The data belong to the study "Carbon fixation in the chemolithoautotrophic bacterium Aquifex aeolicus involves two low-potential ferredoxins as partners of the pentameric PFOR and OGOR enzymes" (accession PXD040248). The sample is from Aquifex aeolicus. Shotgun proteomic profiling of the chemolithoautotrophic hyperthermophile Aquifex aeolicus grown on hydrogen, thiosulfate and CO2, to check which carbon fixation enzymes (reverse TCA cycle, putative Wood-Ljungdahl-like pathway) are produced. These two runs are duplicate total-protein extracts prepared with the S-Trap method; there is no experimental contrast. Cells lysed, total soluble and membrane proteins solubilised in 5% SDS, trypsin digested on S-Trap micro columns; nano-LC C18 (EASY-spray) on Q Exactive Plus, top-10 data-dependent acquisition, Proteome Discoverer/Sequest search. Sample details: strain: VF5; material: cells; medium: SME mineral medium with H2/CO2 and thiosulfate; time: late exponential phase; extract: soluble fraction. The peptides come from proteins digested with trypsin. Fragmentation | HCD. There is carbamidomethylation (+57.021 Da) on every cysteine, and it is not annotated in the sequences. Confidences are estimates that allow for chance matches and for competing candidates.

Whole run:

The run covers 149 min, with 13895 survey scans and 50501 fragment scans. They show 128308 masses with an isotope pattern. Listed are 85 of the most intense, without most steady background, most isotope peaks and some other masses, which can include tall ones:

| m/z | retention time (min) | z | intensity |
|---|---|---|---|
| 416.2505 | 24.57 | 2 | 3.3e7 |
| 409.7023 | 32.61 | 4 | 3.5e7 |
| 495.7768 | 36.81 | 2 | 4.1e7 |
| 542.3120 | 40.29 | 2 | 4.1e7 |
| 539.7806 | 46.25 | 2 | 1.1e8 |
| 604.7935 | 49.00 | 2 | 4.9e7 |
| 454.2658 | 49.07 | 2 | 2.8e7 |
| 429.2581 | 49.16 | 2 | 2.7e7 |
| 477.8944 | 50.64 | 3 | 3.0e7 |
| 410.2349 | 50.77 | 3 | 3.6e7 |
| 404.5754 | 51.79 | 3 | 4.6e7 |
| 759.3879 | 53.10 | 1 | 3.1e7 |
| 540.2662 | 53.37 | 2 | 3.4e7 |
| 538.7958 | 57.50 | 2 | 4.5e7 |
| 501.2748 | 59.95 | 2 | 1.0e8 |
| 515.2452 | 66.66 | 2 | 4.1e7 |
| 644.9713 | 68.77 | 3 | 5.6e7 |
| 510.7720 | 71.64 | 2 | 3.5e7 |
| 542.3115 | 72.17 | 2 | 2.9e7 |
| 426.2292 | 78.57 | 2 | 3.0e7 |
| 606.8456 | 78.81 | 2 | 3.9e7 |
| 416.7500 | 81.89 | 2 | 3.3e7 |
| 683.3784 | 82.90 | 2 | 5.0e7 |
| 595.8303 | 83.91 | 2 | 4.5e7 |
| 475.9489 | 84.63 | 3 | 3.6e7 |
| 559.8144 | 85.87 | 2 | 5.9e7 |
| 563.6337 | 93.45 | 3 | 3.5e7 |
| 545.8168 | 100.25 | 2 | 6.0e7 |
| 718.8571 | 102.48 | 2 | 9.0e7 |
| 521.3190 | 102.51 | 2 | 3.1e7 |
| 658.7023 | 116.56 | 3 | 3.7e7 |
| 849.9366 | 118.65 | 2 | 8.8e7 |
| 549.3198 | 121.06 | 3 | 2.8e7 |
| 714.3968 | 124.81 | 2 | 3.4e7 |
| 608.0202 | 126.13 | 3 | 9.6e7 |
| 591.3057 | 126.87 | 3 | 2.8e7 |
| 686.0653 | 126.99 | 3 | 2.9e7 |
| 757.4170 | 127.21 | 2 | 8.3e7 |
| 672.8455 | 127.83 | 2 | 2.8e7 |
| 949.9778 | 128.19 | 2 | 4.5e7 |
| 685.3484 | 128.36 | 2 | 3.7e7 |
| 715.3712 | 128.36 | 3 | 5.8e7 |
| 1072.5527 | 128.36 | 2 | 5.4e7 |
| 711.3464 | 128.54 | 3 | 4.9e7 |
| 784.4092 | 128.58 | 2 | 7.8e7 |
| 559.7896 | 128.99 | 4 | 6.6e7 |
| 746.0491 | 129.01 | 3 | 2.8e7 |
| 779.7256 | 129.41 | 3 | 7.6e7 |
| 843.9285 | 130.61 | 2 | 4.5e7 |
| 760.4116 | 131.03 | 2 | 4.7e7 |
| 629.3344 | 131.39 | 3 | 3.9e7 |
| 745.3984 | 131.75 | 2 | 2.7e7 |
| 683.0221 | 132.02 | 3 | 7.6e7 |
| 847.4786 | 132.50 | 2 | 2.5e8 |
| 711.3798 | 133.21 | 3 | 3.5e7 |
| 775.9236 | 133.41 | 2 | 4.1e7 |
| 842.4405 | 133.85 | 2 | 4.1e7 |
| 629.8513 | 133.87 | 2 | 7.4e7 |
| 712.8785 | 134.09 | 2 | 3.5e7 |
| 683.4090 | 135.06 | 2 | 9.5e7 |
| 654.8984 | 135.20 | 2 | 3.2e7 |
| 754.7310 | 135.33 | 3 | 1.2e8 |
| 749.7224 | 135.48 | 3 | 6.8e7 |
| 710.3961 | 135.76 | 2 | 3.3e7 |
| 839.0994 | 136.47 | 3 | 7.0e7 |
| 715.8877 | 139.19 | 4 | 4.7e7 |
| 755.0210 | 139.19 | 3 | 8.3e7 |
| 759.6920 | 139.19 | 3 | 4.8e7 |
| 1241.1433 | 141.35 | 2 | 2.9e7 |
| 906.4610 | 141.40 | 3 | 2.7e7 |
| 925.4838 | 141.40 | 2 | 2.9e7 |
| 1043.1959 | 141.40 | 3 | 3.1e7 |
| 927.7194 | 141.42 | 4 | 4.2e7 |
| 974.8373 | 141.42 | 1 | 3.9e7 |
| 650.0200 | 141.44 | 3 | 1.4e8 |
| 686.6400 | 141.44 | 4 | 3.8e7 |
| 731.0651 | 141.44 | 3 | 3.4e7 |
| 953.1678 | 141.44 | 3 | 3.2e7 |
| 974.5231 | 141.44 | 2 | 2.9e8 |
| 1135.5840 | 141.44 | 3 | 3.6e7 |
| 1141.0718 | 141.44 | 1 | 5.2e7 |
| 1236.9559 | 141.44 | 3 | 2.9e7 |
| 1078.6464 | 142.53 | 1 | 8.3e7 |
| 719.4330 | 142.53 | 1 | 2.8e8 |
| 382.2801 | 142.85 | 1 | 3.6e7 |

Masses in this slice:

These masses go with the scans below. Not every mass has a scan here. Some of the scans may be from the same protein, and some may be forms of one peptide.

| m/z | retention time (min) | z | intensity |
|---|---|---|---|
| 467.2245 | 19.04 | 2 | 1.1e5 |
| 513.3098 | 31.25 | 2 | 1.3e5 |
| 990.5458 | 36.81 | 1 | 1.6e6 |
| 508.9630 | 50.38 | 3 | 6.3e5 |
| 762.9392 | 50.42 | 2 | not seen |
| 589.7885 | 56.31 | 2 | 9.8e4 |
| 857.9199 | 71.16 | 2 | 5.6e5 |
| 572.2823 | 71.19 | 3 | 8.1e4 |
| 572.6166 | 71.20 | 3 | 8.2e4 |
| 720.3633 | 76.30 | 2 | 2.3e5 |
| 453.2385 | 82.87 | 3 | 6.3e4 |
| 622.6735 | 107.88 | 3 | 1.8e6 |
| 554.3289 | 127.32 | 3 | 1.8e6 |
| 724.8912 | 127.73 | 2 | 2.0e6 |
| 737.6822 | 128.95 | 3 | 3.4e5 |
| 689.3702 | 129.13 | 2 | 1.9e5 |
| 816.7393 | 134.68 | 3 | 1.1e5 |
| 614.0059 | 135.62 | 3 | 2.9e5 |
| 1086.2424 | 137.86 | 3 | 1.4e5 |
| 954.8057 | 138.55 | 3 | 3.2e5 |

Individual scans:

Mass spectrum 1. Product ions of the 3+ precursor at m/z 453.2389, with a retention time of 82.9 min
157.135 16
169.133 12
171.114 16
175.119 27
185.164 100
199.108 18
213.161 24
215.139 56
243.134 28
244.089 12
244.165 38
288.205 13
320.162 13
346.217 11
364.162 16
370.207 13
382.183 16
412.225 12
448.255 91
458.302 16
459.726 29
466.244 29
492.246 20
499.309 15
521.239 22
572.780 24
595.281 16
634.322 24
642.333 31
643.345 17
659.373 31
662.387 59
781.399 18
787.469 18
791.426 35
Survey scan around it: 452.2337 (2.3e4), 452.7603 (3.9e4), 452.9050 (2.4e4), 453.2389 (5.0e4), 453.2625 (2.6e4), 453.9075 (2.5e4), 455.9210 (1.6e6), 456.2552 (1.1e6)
Candidate peptides:
1) LVPEHFLGGEMK as its M+1 isotope [90%]
Source protein: N-methylhydantoinase A (hyuA, O66925)
Peaks accounted for: 185.16 -> a2, 213.16 -> b2, 364.16 -> internal PEH, 459.73 -> y8^2, 521.24 -> y5, 572.78 -> y10^2, 634.32 -> y6, 781.40 -> y7

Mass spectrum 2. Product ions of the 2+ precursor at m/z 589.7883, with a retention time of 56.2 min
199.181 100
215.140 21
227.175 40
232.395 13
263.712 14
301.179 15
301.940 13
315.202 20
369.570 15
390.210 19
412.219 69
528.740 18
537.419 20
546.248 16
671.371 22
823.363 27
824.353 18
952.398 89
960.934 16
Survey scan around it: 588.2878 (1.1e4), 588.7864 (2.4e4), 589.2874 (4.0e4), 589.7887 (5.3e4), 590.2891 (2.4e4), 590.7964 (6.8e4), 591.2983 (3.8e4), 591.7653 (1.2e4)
Candidate peptides:
1) LIESSGSDGWK [90%]
Source protein: UDP-N-acetylenolpyruvoylglucosamine reductase (murB, O66805)
Peaks accounted for: 199.18 -> a2, 227.18 -> b2, 390.21 -> y3, 823.36 -> y8, 952.40 -> y9

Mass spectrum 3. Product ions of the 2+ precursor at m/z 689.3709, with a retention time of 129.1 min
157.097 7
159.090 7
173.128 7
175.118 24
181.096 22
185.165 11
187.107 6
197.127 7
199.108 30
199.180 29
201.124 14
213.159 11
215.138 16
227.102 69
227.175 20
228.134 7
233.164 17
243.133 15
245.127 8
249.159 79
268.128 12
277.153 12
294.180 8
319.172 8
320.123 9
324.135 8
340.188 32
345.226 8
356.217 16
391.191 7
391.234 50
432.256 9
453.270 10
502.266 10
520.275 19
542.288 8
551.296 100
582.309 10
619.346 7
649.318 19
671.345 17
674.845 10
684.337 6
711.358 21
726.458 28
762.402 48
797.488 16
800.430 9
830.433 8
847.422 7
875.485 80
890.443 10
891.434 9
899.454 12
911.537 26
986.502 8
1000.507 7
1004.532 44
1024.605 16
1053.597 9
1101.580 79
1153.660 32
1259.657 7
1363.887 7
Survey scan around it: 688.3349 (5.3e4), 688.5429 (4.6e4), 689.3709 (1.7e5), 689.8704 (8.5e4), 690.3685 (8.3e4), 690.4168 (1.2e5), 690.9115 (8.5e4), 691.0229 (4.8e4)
Candidate peptides:
1) LYPELLEEPFK [99%]
Source protein: N-methylhydantoinase A (hyuA, O66925)
Peaks accounted for: 199.11 -> internal PE-28, 199.18 -> internal LL-28, 215.14 -> internal EL-28, 227.10 -> internal PE, 227.18 -> internal LL, 243.13 -> internal EL, 245.13 -> internal PF, 249.16 -> a2, 277.15 -> b2, 294.18 -> y2, 340.19 -> internal PEL, 356.22 -> internal ELL, 391.23 -> y3, 453.27 -> internal PELL, 502.27 -> y4-18, 520.28 -> y4, 542.29 -> y9-18^2, 551.30 -> y9^2, 582.31 -> internal PELLE, 649.32 -> y5, 711.36 -> internal PELLEE, 762.40 -> y6, 875.49 -> y7, 1004.53 -> y8, 1101.58 -> y9

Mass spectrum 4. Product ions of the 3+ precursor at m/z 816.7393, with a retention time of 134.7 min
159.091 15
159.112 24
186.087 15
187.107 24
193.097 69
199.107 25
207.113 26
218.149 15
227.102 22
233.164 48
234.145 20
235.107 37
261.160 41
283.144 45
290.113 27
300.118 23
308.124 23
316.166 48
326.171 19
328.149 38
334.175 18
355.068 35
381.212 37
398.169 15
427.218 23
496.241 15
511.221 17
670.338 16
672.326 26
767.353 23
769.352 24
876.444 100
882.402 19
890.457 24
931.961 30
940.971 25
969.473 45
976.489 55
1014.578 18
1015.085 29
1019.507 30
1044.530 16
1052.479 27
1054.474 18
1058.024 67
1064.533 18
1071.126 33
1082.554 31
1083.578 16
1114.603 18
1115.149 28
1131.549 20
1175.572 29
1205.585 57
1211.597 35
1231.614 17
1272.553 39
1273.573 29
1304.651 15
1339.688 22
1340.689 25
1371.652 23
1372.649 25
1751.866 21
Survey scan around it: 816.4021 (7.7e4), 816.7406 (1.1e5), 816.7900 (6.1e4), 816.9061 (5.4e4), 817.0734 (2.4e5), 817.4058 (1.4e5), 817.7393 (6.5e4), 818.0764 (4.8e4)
Candidate peptides:
1) VSFYAEPSDLKEISLCIDFSK [99%]
Source protein: UDP-N-acetylenolpyruvoylglucosamine reductase (murB, O66805)
Peaks accounted for: 159.11 -> a2, 187.11 -> b2, 234.15 -> y2, 300.12 -> internal PSD, 316.17 -> b3-18, 334.18 -> b3, 381.21 -> y3, 398.17 -> internal SFY, 496.24 -> y4, 511.22 -> internal FYAE, 670.34 -> y11^2, 769.35 -> y6, 876.44 -> y15^2, 931.96 -> y16-18^2, 940.97 -> y16^2, 969.47 -> y8, 976.49 -> y17^2, 1058.02 -> y18^2, 1064.53 -> y9-18, 1082.55 -> y9, 1131.55 -> y19^2, 1211.60 -> y10, 1339.69 -> y11, 1340.69 -> y11 13C, 1751.87 -> y15

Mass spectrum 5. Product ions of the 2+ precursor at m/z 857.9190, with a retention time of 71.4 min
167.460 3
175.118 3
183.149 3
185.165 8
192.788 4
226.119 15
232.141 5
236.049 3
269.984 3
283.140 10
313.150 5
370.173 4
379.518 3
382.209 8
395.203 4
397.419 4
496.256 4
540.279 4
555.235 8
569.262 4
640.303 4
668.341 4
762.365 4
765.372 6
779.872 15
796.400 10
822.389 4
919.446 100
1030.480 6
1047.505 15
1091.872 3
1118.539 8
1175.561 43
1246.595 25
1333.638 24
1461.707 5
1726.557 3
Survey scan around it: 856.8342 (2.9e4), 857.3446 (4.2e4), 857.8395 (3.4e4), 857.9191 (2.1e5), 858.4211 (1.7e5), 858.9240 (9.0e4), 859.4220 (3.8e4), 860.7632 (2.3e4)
Candidate peptides:
1) VGPQSAGAQPGPICYGR [99%]
Source protein: N-methylhydantoinase A (hyuA, O66925)
Peaks accounted for: 175.12 -> y1, 226.12 -> internal PQ, 232.14 -> y2, 283.14 -> internal GPQ, 313.15 -> internal PQS, 370.17 -> internal GPQS, 382.21 -> b4, 395.20 -> y3, 540.28 -> b6, 555.24 -> y4, 668.34 -> b8, 765.37 -> y6, 779.87 -> y15^2, 796.40 -> b9, 822.39 -> y7, 919.45 -> y8, 1030.48 -> b12-17, 1047.51 -> b12, 1118.54 -> y10, 1175.56 -> y11, 1246.60 -> y12, 1333.64 -> y13, 1461.71 -> y14

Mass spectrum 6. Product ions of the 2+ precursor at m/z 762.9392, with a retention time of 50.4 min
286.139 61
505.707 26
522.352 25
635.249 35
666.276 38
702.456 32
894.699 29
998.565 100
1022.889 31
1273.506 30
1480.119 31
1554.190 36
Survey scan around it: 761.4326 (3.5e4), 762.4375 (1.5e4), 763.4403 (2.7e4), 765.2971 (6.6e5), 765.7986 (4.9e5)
Candidate peptides:
1) GEVLKPINREELK [60%]
Source protein: N-methylhydantoinase A (hyuA, O66925), if the peptide is right
Peaks accounted for: 286.14 -> b3, 998.57 -> y8

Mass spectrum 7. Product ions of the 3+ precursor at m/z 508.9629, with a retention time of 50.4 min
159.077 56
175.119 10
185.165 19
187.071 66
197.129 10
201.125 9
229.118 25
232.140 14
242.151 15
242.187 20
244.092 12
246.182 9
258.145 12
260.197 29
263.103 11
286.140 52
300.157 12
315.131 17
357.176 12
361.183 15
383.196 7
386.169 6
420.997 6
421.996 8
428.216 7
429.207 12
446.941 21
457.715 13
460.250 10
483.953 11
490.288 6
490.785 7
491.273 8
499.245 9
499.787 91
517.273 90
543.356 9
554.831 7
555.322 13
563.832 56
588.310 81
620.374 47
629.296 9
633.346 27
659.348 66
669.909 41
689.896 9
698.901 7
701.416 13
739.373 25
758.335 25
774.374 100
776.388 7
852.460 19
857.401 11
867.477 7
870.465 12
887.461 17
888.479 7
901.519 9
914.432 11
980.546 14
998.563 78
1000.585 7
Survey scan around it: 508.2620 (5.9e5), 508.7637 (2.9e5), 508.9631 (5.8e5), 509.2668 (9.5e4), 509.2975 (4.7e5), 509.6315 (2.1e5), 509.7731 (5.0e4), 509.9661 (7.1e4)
Candidate peptides:
1) GEVLKPINREELK [99%]
Source protein: N-methylhydantoinase A (hyuA, O66925)
Peaks accounted for: 159.08 -> a2, 187.07 -> b2, 201.13 -> internal EV-28, 229.12 -> internal EV, 242.19 -> y2-18, 258.15 -> a3, 260.20 -> y2, 286.14 -> b3, 446.94 -> y11^3, 490.79 -> y8-18^2, 491.27 -> y8-17^2, 499.79 -> y8^2, 554.83 -> y9-18^2, 555.32 -> y9-17^2, 563.83 -> y9^2, 620.37 -> y10^2, 633.35 -> b11^2, 669.91 -> y11^2, 739.37 -> internal PINREE, 980.55 -> y8-18, 998.56 -> y8
Probable second peptide in the scan: GALDAAGVEGR, charge 2, m/z 508.26; its peaks: 175.12 -> y1, 232.14 -> y2, 242.15 -> b3, 357.18 -> b4, 361.18 -> y3, 428.22 -> b5, 460.25 -> y4, 517.27 -> y5, 588.31 -> y6, 659.35 -> y7, 774.37 -> y8, 887.46 -> y9

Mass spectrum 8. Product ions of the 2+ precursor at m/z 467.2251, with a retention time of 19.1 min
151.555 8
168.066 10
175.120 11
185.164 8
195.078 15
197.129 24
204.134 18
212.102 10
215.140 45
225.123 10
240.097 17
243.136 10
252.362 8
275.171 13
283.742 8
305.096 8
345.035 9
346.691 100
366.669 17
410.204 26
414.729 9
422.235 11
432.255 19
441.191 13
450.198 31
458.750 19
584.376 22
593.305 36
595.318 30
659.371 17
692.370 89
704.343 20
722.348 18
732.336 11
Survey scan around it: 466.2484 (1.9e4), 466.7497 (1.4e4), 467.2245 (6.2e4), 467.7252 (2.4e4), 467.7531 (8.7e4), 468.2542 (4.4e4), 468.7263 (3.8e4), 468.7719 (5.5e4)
Candidate peptides:
1) NPEGNFAGK [99%]
Source protein: UDP-N-acetylenolpyruvoylglucosamine reductase (murB, O66805)
Peaks accounted for: 195.08 -> b2-17, 204.13 -> y2, 212.10 -> b2, 275.17 -> y3, 410.20 -> y8^2, 422.24 -> y4, 593.31 -> y6, 704.34 -> y7-18, 722.35 -> y7

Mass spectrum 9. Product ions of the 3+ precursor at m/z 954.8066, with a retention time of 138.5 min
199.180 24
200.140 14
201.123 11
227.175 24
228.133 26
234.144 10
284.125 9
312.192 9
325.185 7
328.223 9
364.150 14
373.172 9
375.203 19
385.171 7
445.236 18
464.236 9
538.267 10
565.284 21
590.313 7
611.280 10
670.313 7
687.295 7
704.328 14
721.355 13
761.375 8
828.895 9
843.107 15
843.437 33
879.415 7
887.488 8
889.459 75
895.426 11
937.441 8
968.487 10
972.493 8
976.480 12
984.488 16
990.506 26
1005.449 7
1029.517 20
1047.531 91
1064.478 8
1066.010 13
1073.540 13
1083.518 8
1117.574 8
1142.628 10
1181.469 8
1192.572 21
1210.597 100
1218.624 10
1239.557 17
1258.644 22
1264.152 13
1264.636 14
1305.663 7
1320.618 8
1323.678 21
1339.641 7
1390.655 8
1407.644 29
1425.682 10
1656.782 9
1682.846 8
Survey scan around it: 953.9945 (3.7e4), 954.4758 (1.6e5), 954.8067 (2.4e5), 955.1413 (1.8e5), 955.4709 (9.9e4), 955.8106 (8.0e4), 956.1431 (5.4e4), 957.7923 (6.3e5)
Candidate peptides:
1) LITFDMGGTSTDVSLIYGTPNITTESK as its M+1 isotope [99%]
Source protein: N-methylhydantoinase A (hyuA, O66925)
Peaks accounted for: 199.18 -> a2, 200.14 -> internal NI-28, 201.12 -> internal SL, 227.18 -> b2, 228.13 -> internal NI, 234.14 -> y2, 325.19 -> internal PNI, 328.22 -> b3, 364.15 -> internal TFD, 445.24 -> y8^2, 464.24 -> y4, 565.28 -> y5, 590.31 -> b5, 721.36 -> b6, 889.46 -> y8, 972.49 -> y9-18, 990.51 -> y9, 1029.52 -> y10-18, 1047.53 -> y10, 1192.57 -> y11-18, 1210.60 -> y11, 1239.56 -> b12, 1305.66 -> y12-18, 1320.62 -> b13-18, 1323.68 -> y12, 1407.64 -> b14-18

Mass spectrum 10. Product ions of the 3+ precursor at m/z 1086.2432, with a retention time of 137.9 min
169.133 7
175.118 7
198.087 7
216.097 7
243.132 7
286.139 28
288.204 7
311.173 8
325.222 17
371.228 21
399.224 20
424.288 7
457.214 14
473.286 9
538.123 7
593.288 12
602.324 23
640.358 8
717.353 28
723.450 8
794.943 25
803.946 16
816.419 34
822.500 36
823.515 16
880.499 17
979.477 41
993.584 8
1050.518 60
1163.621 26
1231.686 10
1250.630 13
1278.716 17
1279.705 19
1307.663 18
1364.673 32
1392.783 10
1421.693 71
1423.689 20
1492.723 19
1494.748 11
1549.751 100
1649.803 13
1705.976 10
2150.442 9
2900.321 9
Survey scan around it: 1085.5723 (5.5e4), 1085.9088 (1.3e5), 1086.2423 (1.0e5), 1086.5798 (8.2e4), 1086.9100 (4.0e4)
Candidate peptides:
1) IDGLPVKVPMIDINTVGAGGGSIAYVDEGGALR as its M+2 isotope [99%]
Source protein: N-methylhydantoinase A (hyuA, O66925)
Peaks accounted for: 175.12 -> y1, 198.09 -> internal NT-18, 216.10 -> internal NT, 286.14 -> b3, 288.20 -> y2, 325.22 -> internal PVK, 371.23 -> a4, 399.22 -> b4, 424.29 -> internal PVKV, 457.21 -> internal PMID, 473.29 -> y5, 602.32 -> y6, 717.35 -> y7, 723.45 -> b7, 794.94 -> b15-18^2, 803.95 -> b15^2, 816.42 -> y8, 822.50 -> b8, 979.48 -> y9, 1050.52 -> y10, 1163.62 -> y11, 1250.63 -> y12, 1278.72 -> b12, 1307.66 -> y13, 1364.67 -> y14, 1421.69 -> y15, 1492.72 -> y16, 1549.75 -> y17, 1705.98 -> b16

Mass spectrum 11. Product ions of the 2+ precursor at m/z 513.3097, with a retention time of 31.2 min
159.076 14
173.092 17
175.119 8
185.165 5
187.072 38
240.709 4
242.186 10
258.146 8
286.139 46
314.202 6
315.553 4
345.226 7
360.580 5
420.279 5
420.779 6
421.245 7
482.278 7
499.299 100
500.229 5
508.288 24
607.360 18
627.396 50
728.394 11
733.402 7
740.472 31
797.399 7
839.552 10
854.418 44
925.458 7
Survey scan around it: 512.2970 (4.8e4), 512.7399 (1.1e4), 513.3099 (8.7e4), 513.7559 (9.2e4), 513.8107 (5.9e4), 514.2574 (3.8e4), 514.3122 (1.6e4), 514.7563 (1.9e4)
Relative to scan 7, the neutral mass is about 499.26 Da lighter. Shared peaks include that scan's b2 and b3. Shifted by that mass, divided by the ion's charge: scan 7's y8 to 499.30 (y4 here), y9^2 to 314.20 (y5^2 here), y11^2 to 420.28 (y7^2 here).
Candidate peptides:
1) GEVLKPINR [99%]
Source protein: N-methylhydantoinase A (hyuA, O66925)
Peaks accounted for: 159.08 -> a2, 175.12 -> y1, 187.07 -> b2, 242.19 -> internal LK, 258.15 -> a3, 286.14 -> b3, 314.20 -> y5^2, 420.28 -> y7^2, 482.28 -> y4-17, 499.30 -> y4, 627.40 -> y5, 740.47 -> y6, 839.55 -> y7

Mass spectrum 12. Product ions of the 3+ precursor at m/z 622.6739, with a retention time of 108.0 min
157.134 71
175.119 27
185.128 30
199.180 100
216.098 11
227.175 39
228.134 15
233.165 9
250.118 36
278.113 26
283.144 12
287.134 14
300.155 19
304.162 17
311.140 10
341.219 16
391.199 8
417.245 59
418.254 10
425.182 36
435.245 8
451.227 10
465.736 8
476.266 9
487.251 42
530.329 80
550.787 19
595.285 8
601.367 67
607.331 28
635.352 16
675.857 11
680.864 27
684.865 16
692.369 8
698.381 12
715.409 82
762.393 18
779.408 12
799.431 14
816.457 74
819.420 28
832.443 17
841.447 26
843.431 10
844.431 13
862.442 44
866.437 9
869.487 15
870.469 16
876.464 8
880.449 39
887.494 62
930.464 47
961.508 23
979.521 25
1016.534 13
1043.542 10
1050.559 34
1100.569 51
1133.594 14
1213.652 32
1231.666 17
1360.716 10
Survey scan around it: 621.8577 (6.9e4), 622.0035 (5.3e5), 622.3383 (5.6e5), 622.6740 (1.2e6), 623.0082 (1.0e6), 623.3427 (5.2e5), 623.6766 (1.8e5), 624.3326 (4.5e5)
Candidate peptides:
1) ALDVVHGSTVATNALLER [99%]
Source protein: N-methylhydantoinase A (hyuA, O66925)
Peaks accounted for: 157.13 -> a2, 175.12 -> y1, 185.13 -> b2, 216.10 -> internal TN, 287.13 -> y2-17, 300.16 -> b3, 304.16 -> y2, 417.25 -> y3, 435.25 -> y8-18^2, 451.23 -> internal DVVH, 530.33 -> y4, 601.37 -> y5, 607.33 -> y12-18^2, 635.35 -> b6, 675.86 -> y13-18^2, 684.87 -> y13^2, 692.37 -> b7, 698.38 -> y6-17, 715.41 -> y6, 779.41 -> b8, 799.43 -> y7-17, 816.46 -> y7, 832.44 -> y16-18^2, 841.45 -> y16^2, 862.44 -> b9-18, 869.49 -> y8-18, 870.47 -> y8-17, 880.45 -> b9, 887.49 -> y8, 961.51 -> b10-18, 979.52 -> b10, 1050.56 -> b11, 1133.59 -> b12-18, 1213.65 -> y12-18, 1231.67 -> y12
Probable second peptide in the scan: LLNYFLGISNNKPNEK, charge 3, m/z 622.00; its peaks: 227.18 -> b2, 341.22 -> b3, 487.25 -> y4, 843.43 -> y7, 930.46 -> y8, 1043.54 -> y9, 1100.57 -> y10, 1360.72 -> y12

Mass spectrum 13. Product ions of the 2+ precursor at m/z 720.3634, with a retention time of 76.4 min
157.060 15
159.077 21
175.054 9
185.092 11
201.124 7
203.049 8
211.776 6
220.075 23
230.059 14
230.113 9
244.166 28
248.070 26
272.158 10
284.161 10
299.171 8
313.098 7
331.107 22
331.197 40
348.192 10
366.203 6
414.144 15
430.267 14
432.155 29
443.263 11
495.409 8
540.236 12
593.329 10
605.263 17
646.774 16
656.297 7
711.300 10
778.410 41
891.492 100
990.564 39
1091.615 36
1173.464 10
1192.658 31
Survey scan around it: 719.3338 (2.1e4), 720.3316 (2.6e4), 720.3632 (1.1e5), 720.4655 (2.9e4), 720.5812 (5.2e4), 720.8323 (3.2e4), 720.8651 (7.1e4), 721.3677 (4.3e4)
Candidate peptides:
1) CSTTVINAYVSPK [99%]
Source protein: N-methylhydantoinase A (hyuA, O66925)
Peaks accounted for: 185.09 -> internal SP, 201.12 -> internal TV, 220.08 -> a2, 230.06 -> b2-18, 244.17 -> y2, 248.07 -> b2, 284.16 -> internal VSP, 299.17 -> internal INA, 331.11 -> b3-18, 331.20 -> y3, 430.27 -> y4, 432.16 -> b4-18, 593.33 -> y5, 778.41 -> y7, 891.49 -> y8, 990.56 -> y9, 1091.62 -> y10, 1192.66 -> y11

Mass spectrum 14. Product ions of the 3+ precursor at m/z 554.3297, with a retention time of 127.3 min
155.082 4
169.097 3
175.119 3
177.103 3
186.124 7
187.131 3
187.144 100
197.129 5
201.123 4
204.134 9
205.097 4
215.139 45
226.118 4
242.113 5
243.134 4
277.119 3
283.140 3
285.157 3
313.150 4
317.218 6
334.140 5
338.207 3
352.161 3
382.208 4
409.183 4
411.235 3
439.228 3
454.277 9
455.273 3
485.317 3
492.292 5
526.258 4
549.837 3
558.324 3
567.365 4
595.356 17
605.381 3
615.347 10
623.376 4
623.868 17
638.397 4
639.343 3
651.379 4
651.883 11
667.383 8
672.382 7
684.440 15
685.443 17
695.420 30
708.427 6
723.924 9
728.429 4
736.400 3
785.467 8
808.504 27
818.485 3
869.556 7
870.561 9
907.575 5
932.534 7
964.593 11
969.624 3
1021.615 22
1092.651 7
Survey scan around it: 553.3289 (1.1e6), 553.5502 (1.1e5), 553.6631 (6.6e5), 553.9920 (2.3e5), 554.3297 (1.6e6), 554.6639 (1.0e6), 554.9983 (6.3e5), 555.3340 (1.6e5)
Candidate peptides:
1) TILSGPAGGVIGALHLGK [99%]
Source protein: N-methylhydantoinase A (hyuA, O66925)
Peaks accounted for: 155.08 -> internal GP, 169.10 -> internal PA, 186.12 -> y2-18, 187.14 -> a2, 197.13 -> b2-18, 201.12 -> internal LS, 204.13 -> y2, 215.14 -> b2, 226.12 -> internal GPA, 242.11 -> internal SGP, 283.14 -> internal GPAG, 285.16 -> internal AGGV, 313.15 -> internal SGPA, 317.22 -> y3, 382.21 -> internal PAGGV, 454.28 -> y4, 567.37 -> y5, 595.36 -> y13^2, 623.87 -> y14^2, 638.40 -> y6, 667.38 -> y15^2, 695.42 -> y7, 723.92 -> y16^2, 736.40 -> b9-18, 808.50 -> y8, 907.58 -> y9, 964.59 -> y10, 1021.62 -> y11, 1092.65 -> y12

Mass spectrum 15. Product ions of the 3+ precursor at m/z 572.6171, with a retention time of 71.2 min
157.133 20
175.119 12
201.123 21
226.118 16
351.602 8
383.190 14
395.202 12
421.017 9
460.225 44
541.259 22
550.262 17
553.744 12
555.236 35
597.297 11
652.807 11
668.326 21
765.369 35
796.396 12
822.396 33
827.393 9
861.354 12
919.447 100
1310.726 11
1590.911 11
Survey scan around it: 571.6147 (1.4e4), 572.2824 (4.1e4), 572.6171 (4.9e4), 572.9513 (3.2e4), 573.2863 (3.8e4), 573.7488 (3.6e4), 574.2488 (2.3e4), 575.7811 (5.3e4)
Candidate peptides:
1) VGPQSAGAQPGPICYGR as its M+1 isotope [99%]
Source protein: N-methylhydantoinase A (hyuA, O66925)
Peaks accounted for: 175.12 -> y1, 226.12 -> internal PQ, 383.19 -> y6^2, 395.20 -> y3, 460.23 -> y8^2, 555.24 -> y4, 597.30 -> b7, 668.33 -> b8, 765.37 -> y6, 796.40 -> b9, 822.40 -> y7, 919.45 -> y8

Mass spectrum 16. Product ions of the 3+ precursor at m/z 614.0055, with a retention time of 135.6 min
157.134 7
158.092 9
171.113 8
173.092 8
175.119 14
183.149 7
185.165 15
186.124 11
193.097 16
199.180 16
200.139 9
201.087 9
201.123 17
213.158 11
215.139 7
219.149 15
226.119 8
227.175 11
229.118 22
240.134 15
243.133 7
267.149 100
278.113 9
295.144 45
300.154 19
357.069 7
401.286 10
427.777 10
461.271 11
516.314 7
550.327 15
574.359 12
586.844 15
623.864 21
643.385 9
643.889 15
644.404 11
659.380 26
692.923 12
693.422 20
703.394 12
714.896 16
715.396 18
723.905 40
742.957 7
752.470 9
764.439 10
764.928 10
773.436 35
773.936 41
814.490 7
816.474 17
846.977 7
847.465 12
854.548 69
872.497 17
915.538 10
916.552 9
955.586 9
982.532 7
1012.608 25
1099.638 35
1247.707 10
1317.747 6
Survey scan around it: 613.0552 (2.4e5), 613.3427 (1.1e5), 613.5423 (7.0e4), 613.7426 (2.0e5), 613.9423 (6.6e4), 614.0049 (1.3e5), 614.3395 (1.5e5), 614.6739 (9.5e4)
Candidate peptides:
1) FFVEAFSGTPLKDLIR [99%]
Source protein: UDP-N-acetylenolpyruvoylglucosamine reductase (murB, O66805)
Peaks accounted for: 158.09 -> y1-17, 173.09 -> internal EA-28, 175.12 -> y1, 199.18 -> internal LI-28, 201.09 -> internal EA, 201.12 -> internal VE-28, 227.18 -> internal LI, 229.12 -> internal VE, 267.15 -> a2, 295.14 -> b2, 300.15 -> internal VEA, 401.29 -> y3, 427.78 -> y7^2, 516.31 -> y4, 550.33 -> y10^2, 623.86 -> y11^2, 644.40 -> y5, 659.38 -> y12^2, 714.90 -> y13-18^2, 715.40 -> y13-17^2, 723.91 -> y13^2, 764.44 -> y14-18^2, 764.93 -> y14-17^2, 773.44 -> y14^2, 773.94 -> y14^2 13C, 846.98 -> y15^2, 854.55 -> y7, 955.59 -> y8, 1012.61 -> y9, 1099.64 -> y10, 1317.75 -> y12

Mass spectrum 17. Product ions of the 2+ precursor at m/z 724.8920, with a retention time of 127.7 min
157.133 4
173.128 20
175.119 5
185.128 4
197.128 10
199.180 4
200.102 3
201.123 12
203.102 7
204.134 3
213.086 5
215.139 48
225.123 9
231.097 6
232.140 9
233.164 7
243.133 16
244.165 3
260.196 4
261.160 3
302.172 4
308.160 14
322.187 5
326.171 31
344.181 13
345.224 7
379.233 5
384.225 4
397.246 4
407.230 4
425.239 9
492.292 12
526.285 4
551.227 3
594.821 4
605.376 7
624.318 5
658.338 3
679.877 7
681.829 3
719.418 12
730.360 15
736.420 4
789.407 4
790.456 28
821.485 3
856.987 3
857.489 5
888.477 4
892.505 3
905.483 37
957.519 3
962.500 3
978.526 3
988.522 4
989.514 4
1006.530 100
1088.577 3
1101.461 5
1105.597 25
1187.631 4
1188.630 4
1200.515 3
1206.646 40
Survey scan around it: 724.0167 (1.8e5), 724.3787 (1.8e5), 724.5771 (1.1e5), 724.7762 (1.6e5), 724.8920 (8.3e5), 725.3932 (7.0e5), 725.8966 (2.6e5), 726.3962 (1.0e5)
Candidate peptides:
1) EITVTDANLFLGR [99%]
Source protein: N-methylhydantoinase A (hyuA, O66925)
Peaks accounted for: 173.13 -> internal TV-28, 175.12 -> y1, 201.12 -> internal TV, 215.14 -> a2, 225.12 -> b2-18, 232.14 -> y2, 233.16 -> internal LF-28, 243.13 -> b2, 261.16 -> internal LF, 302.17 -> internal TVT, 326.17 -> b3-18, 344.18 -> b3, 345.22 -> y3, 425.24 -> b4-18, 492.29 -> y4, 526.29 -> b5-18, 594.82 -> y11-18^2, 605.38 -> y5, 719.42 -> y6, 730.36 -> b7, 790.46 -> y7, 905.48 -> y8, 988.52 -> y9-18, 1006.53 -> y9, 1088.58 -> y10-17, 1105.60 -> y10, 1188.63 -> y11-18, 1206.65 -> y11

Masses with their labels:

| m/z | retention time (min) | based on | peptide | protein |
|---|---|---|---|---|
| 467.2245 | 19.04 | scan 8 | NPEGNFAGK | murB |
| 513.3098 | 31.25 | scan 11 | GEVLKPINR | hyuA |
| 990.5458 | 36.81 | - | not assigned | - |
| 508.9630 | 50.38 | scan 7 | GEVLKPINREELK | hyuA |
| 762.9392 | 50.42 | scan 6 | GEVLKPINREELK (uncertain) | hyuA, if the peptide is right |
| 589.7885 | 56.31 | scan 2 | LIESSGSDGWK | murB |
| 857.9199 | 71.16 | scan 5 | VGPQSAGAQPGPICYGR | hyuA |
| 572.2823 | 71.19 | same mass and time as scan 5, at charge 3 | VGPQSAGAQPGPICYGR | hyuA |
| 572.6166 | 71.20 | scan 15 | VGPQSAGAQPGPICYGR as its M+1 isotope | hyuA |
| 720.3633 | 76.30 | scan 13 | CSTTVINAYVSPK | hyuA |
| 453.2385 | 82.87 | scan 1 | LVPEHFLGGEMK as its M+1 isotope | hyuA |
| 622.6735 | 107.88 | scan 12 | ALDVVHGSTVATNALLER | hyuA |
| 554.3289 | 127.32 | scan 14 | TILSGPAGGVIGALHLGK | hyuA |
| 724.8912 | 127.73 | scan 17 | EITVTDANLFLGR | hyuA |
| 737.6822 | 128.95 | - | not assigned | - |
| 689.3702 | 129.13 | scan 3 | LYPELLEEPFK | hyuA |
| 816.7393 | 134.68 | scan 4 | VSFYAEPSDLKEISLCIDFSK | murB |
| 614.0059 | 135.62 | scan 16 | FFVEAFSGTPLKDLIR | murB |
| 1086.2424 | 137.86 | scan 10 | IDGLPVKVPMIDINTVGAGGGSIAYVDEGGALR as its M+2 isotope | hyuA |
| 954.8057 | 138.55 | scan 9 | LITFDMGGTSTDVSLIYGTPNITTESK as its M+1 isotope | hyuA |

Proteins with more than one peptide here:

- Scans 1, 3, 5, 7, 9, 10, 11, 12, 13, 14, 15 and 17: 11 peptides of N-methylhydantoinase A (hyuA, O66925). These scans cover residues 52-69, 124-136, 195-207, 247-264, 271-347 and 351-386 of its 660 residues. Scan 6 may belong here too.
- Scans 2, 4, 8 and 16: 4 peptides of UDP-N-acetylenolpyruvoylglucosamine reductase (murB, O66805). These scans cover residues 21-41, 83-98, 214-222 and 283-293 of its 297 residues.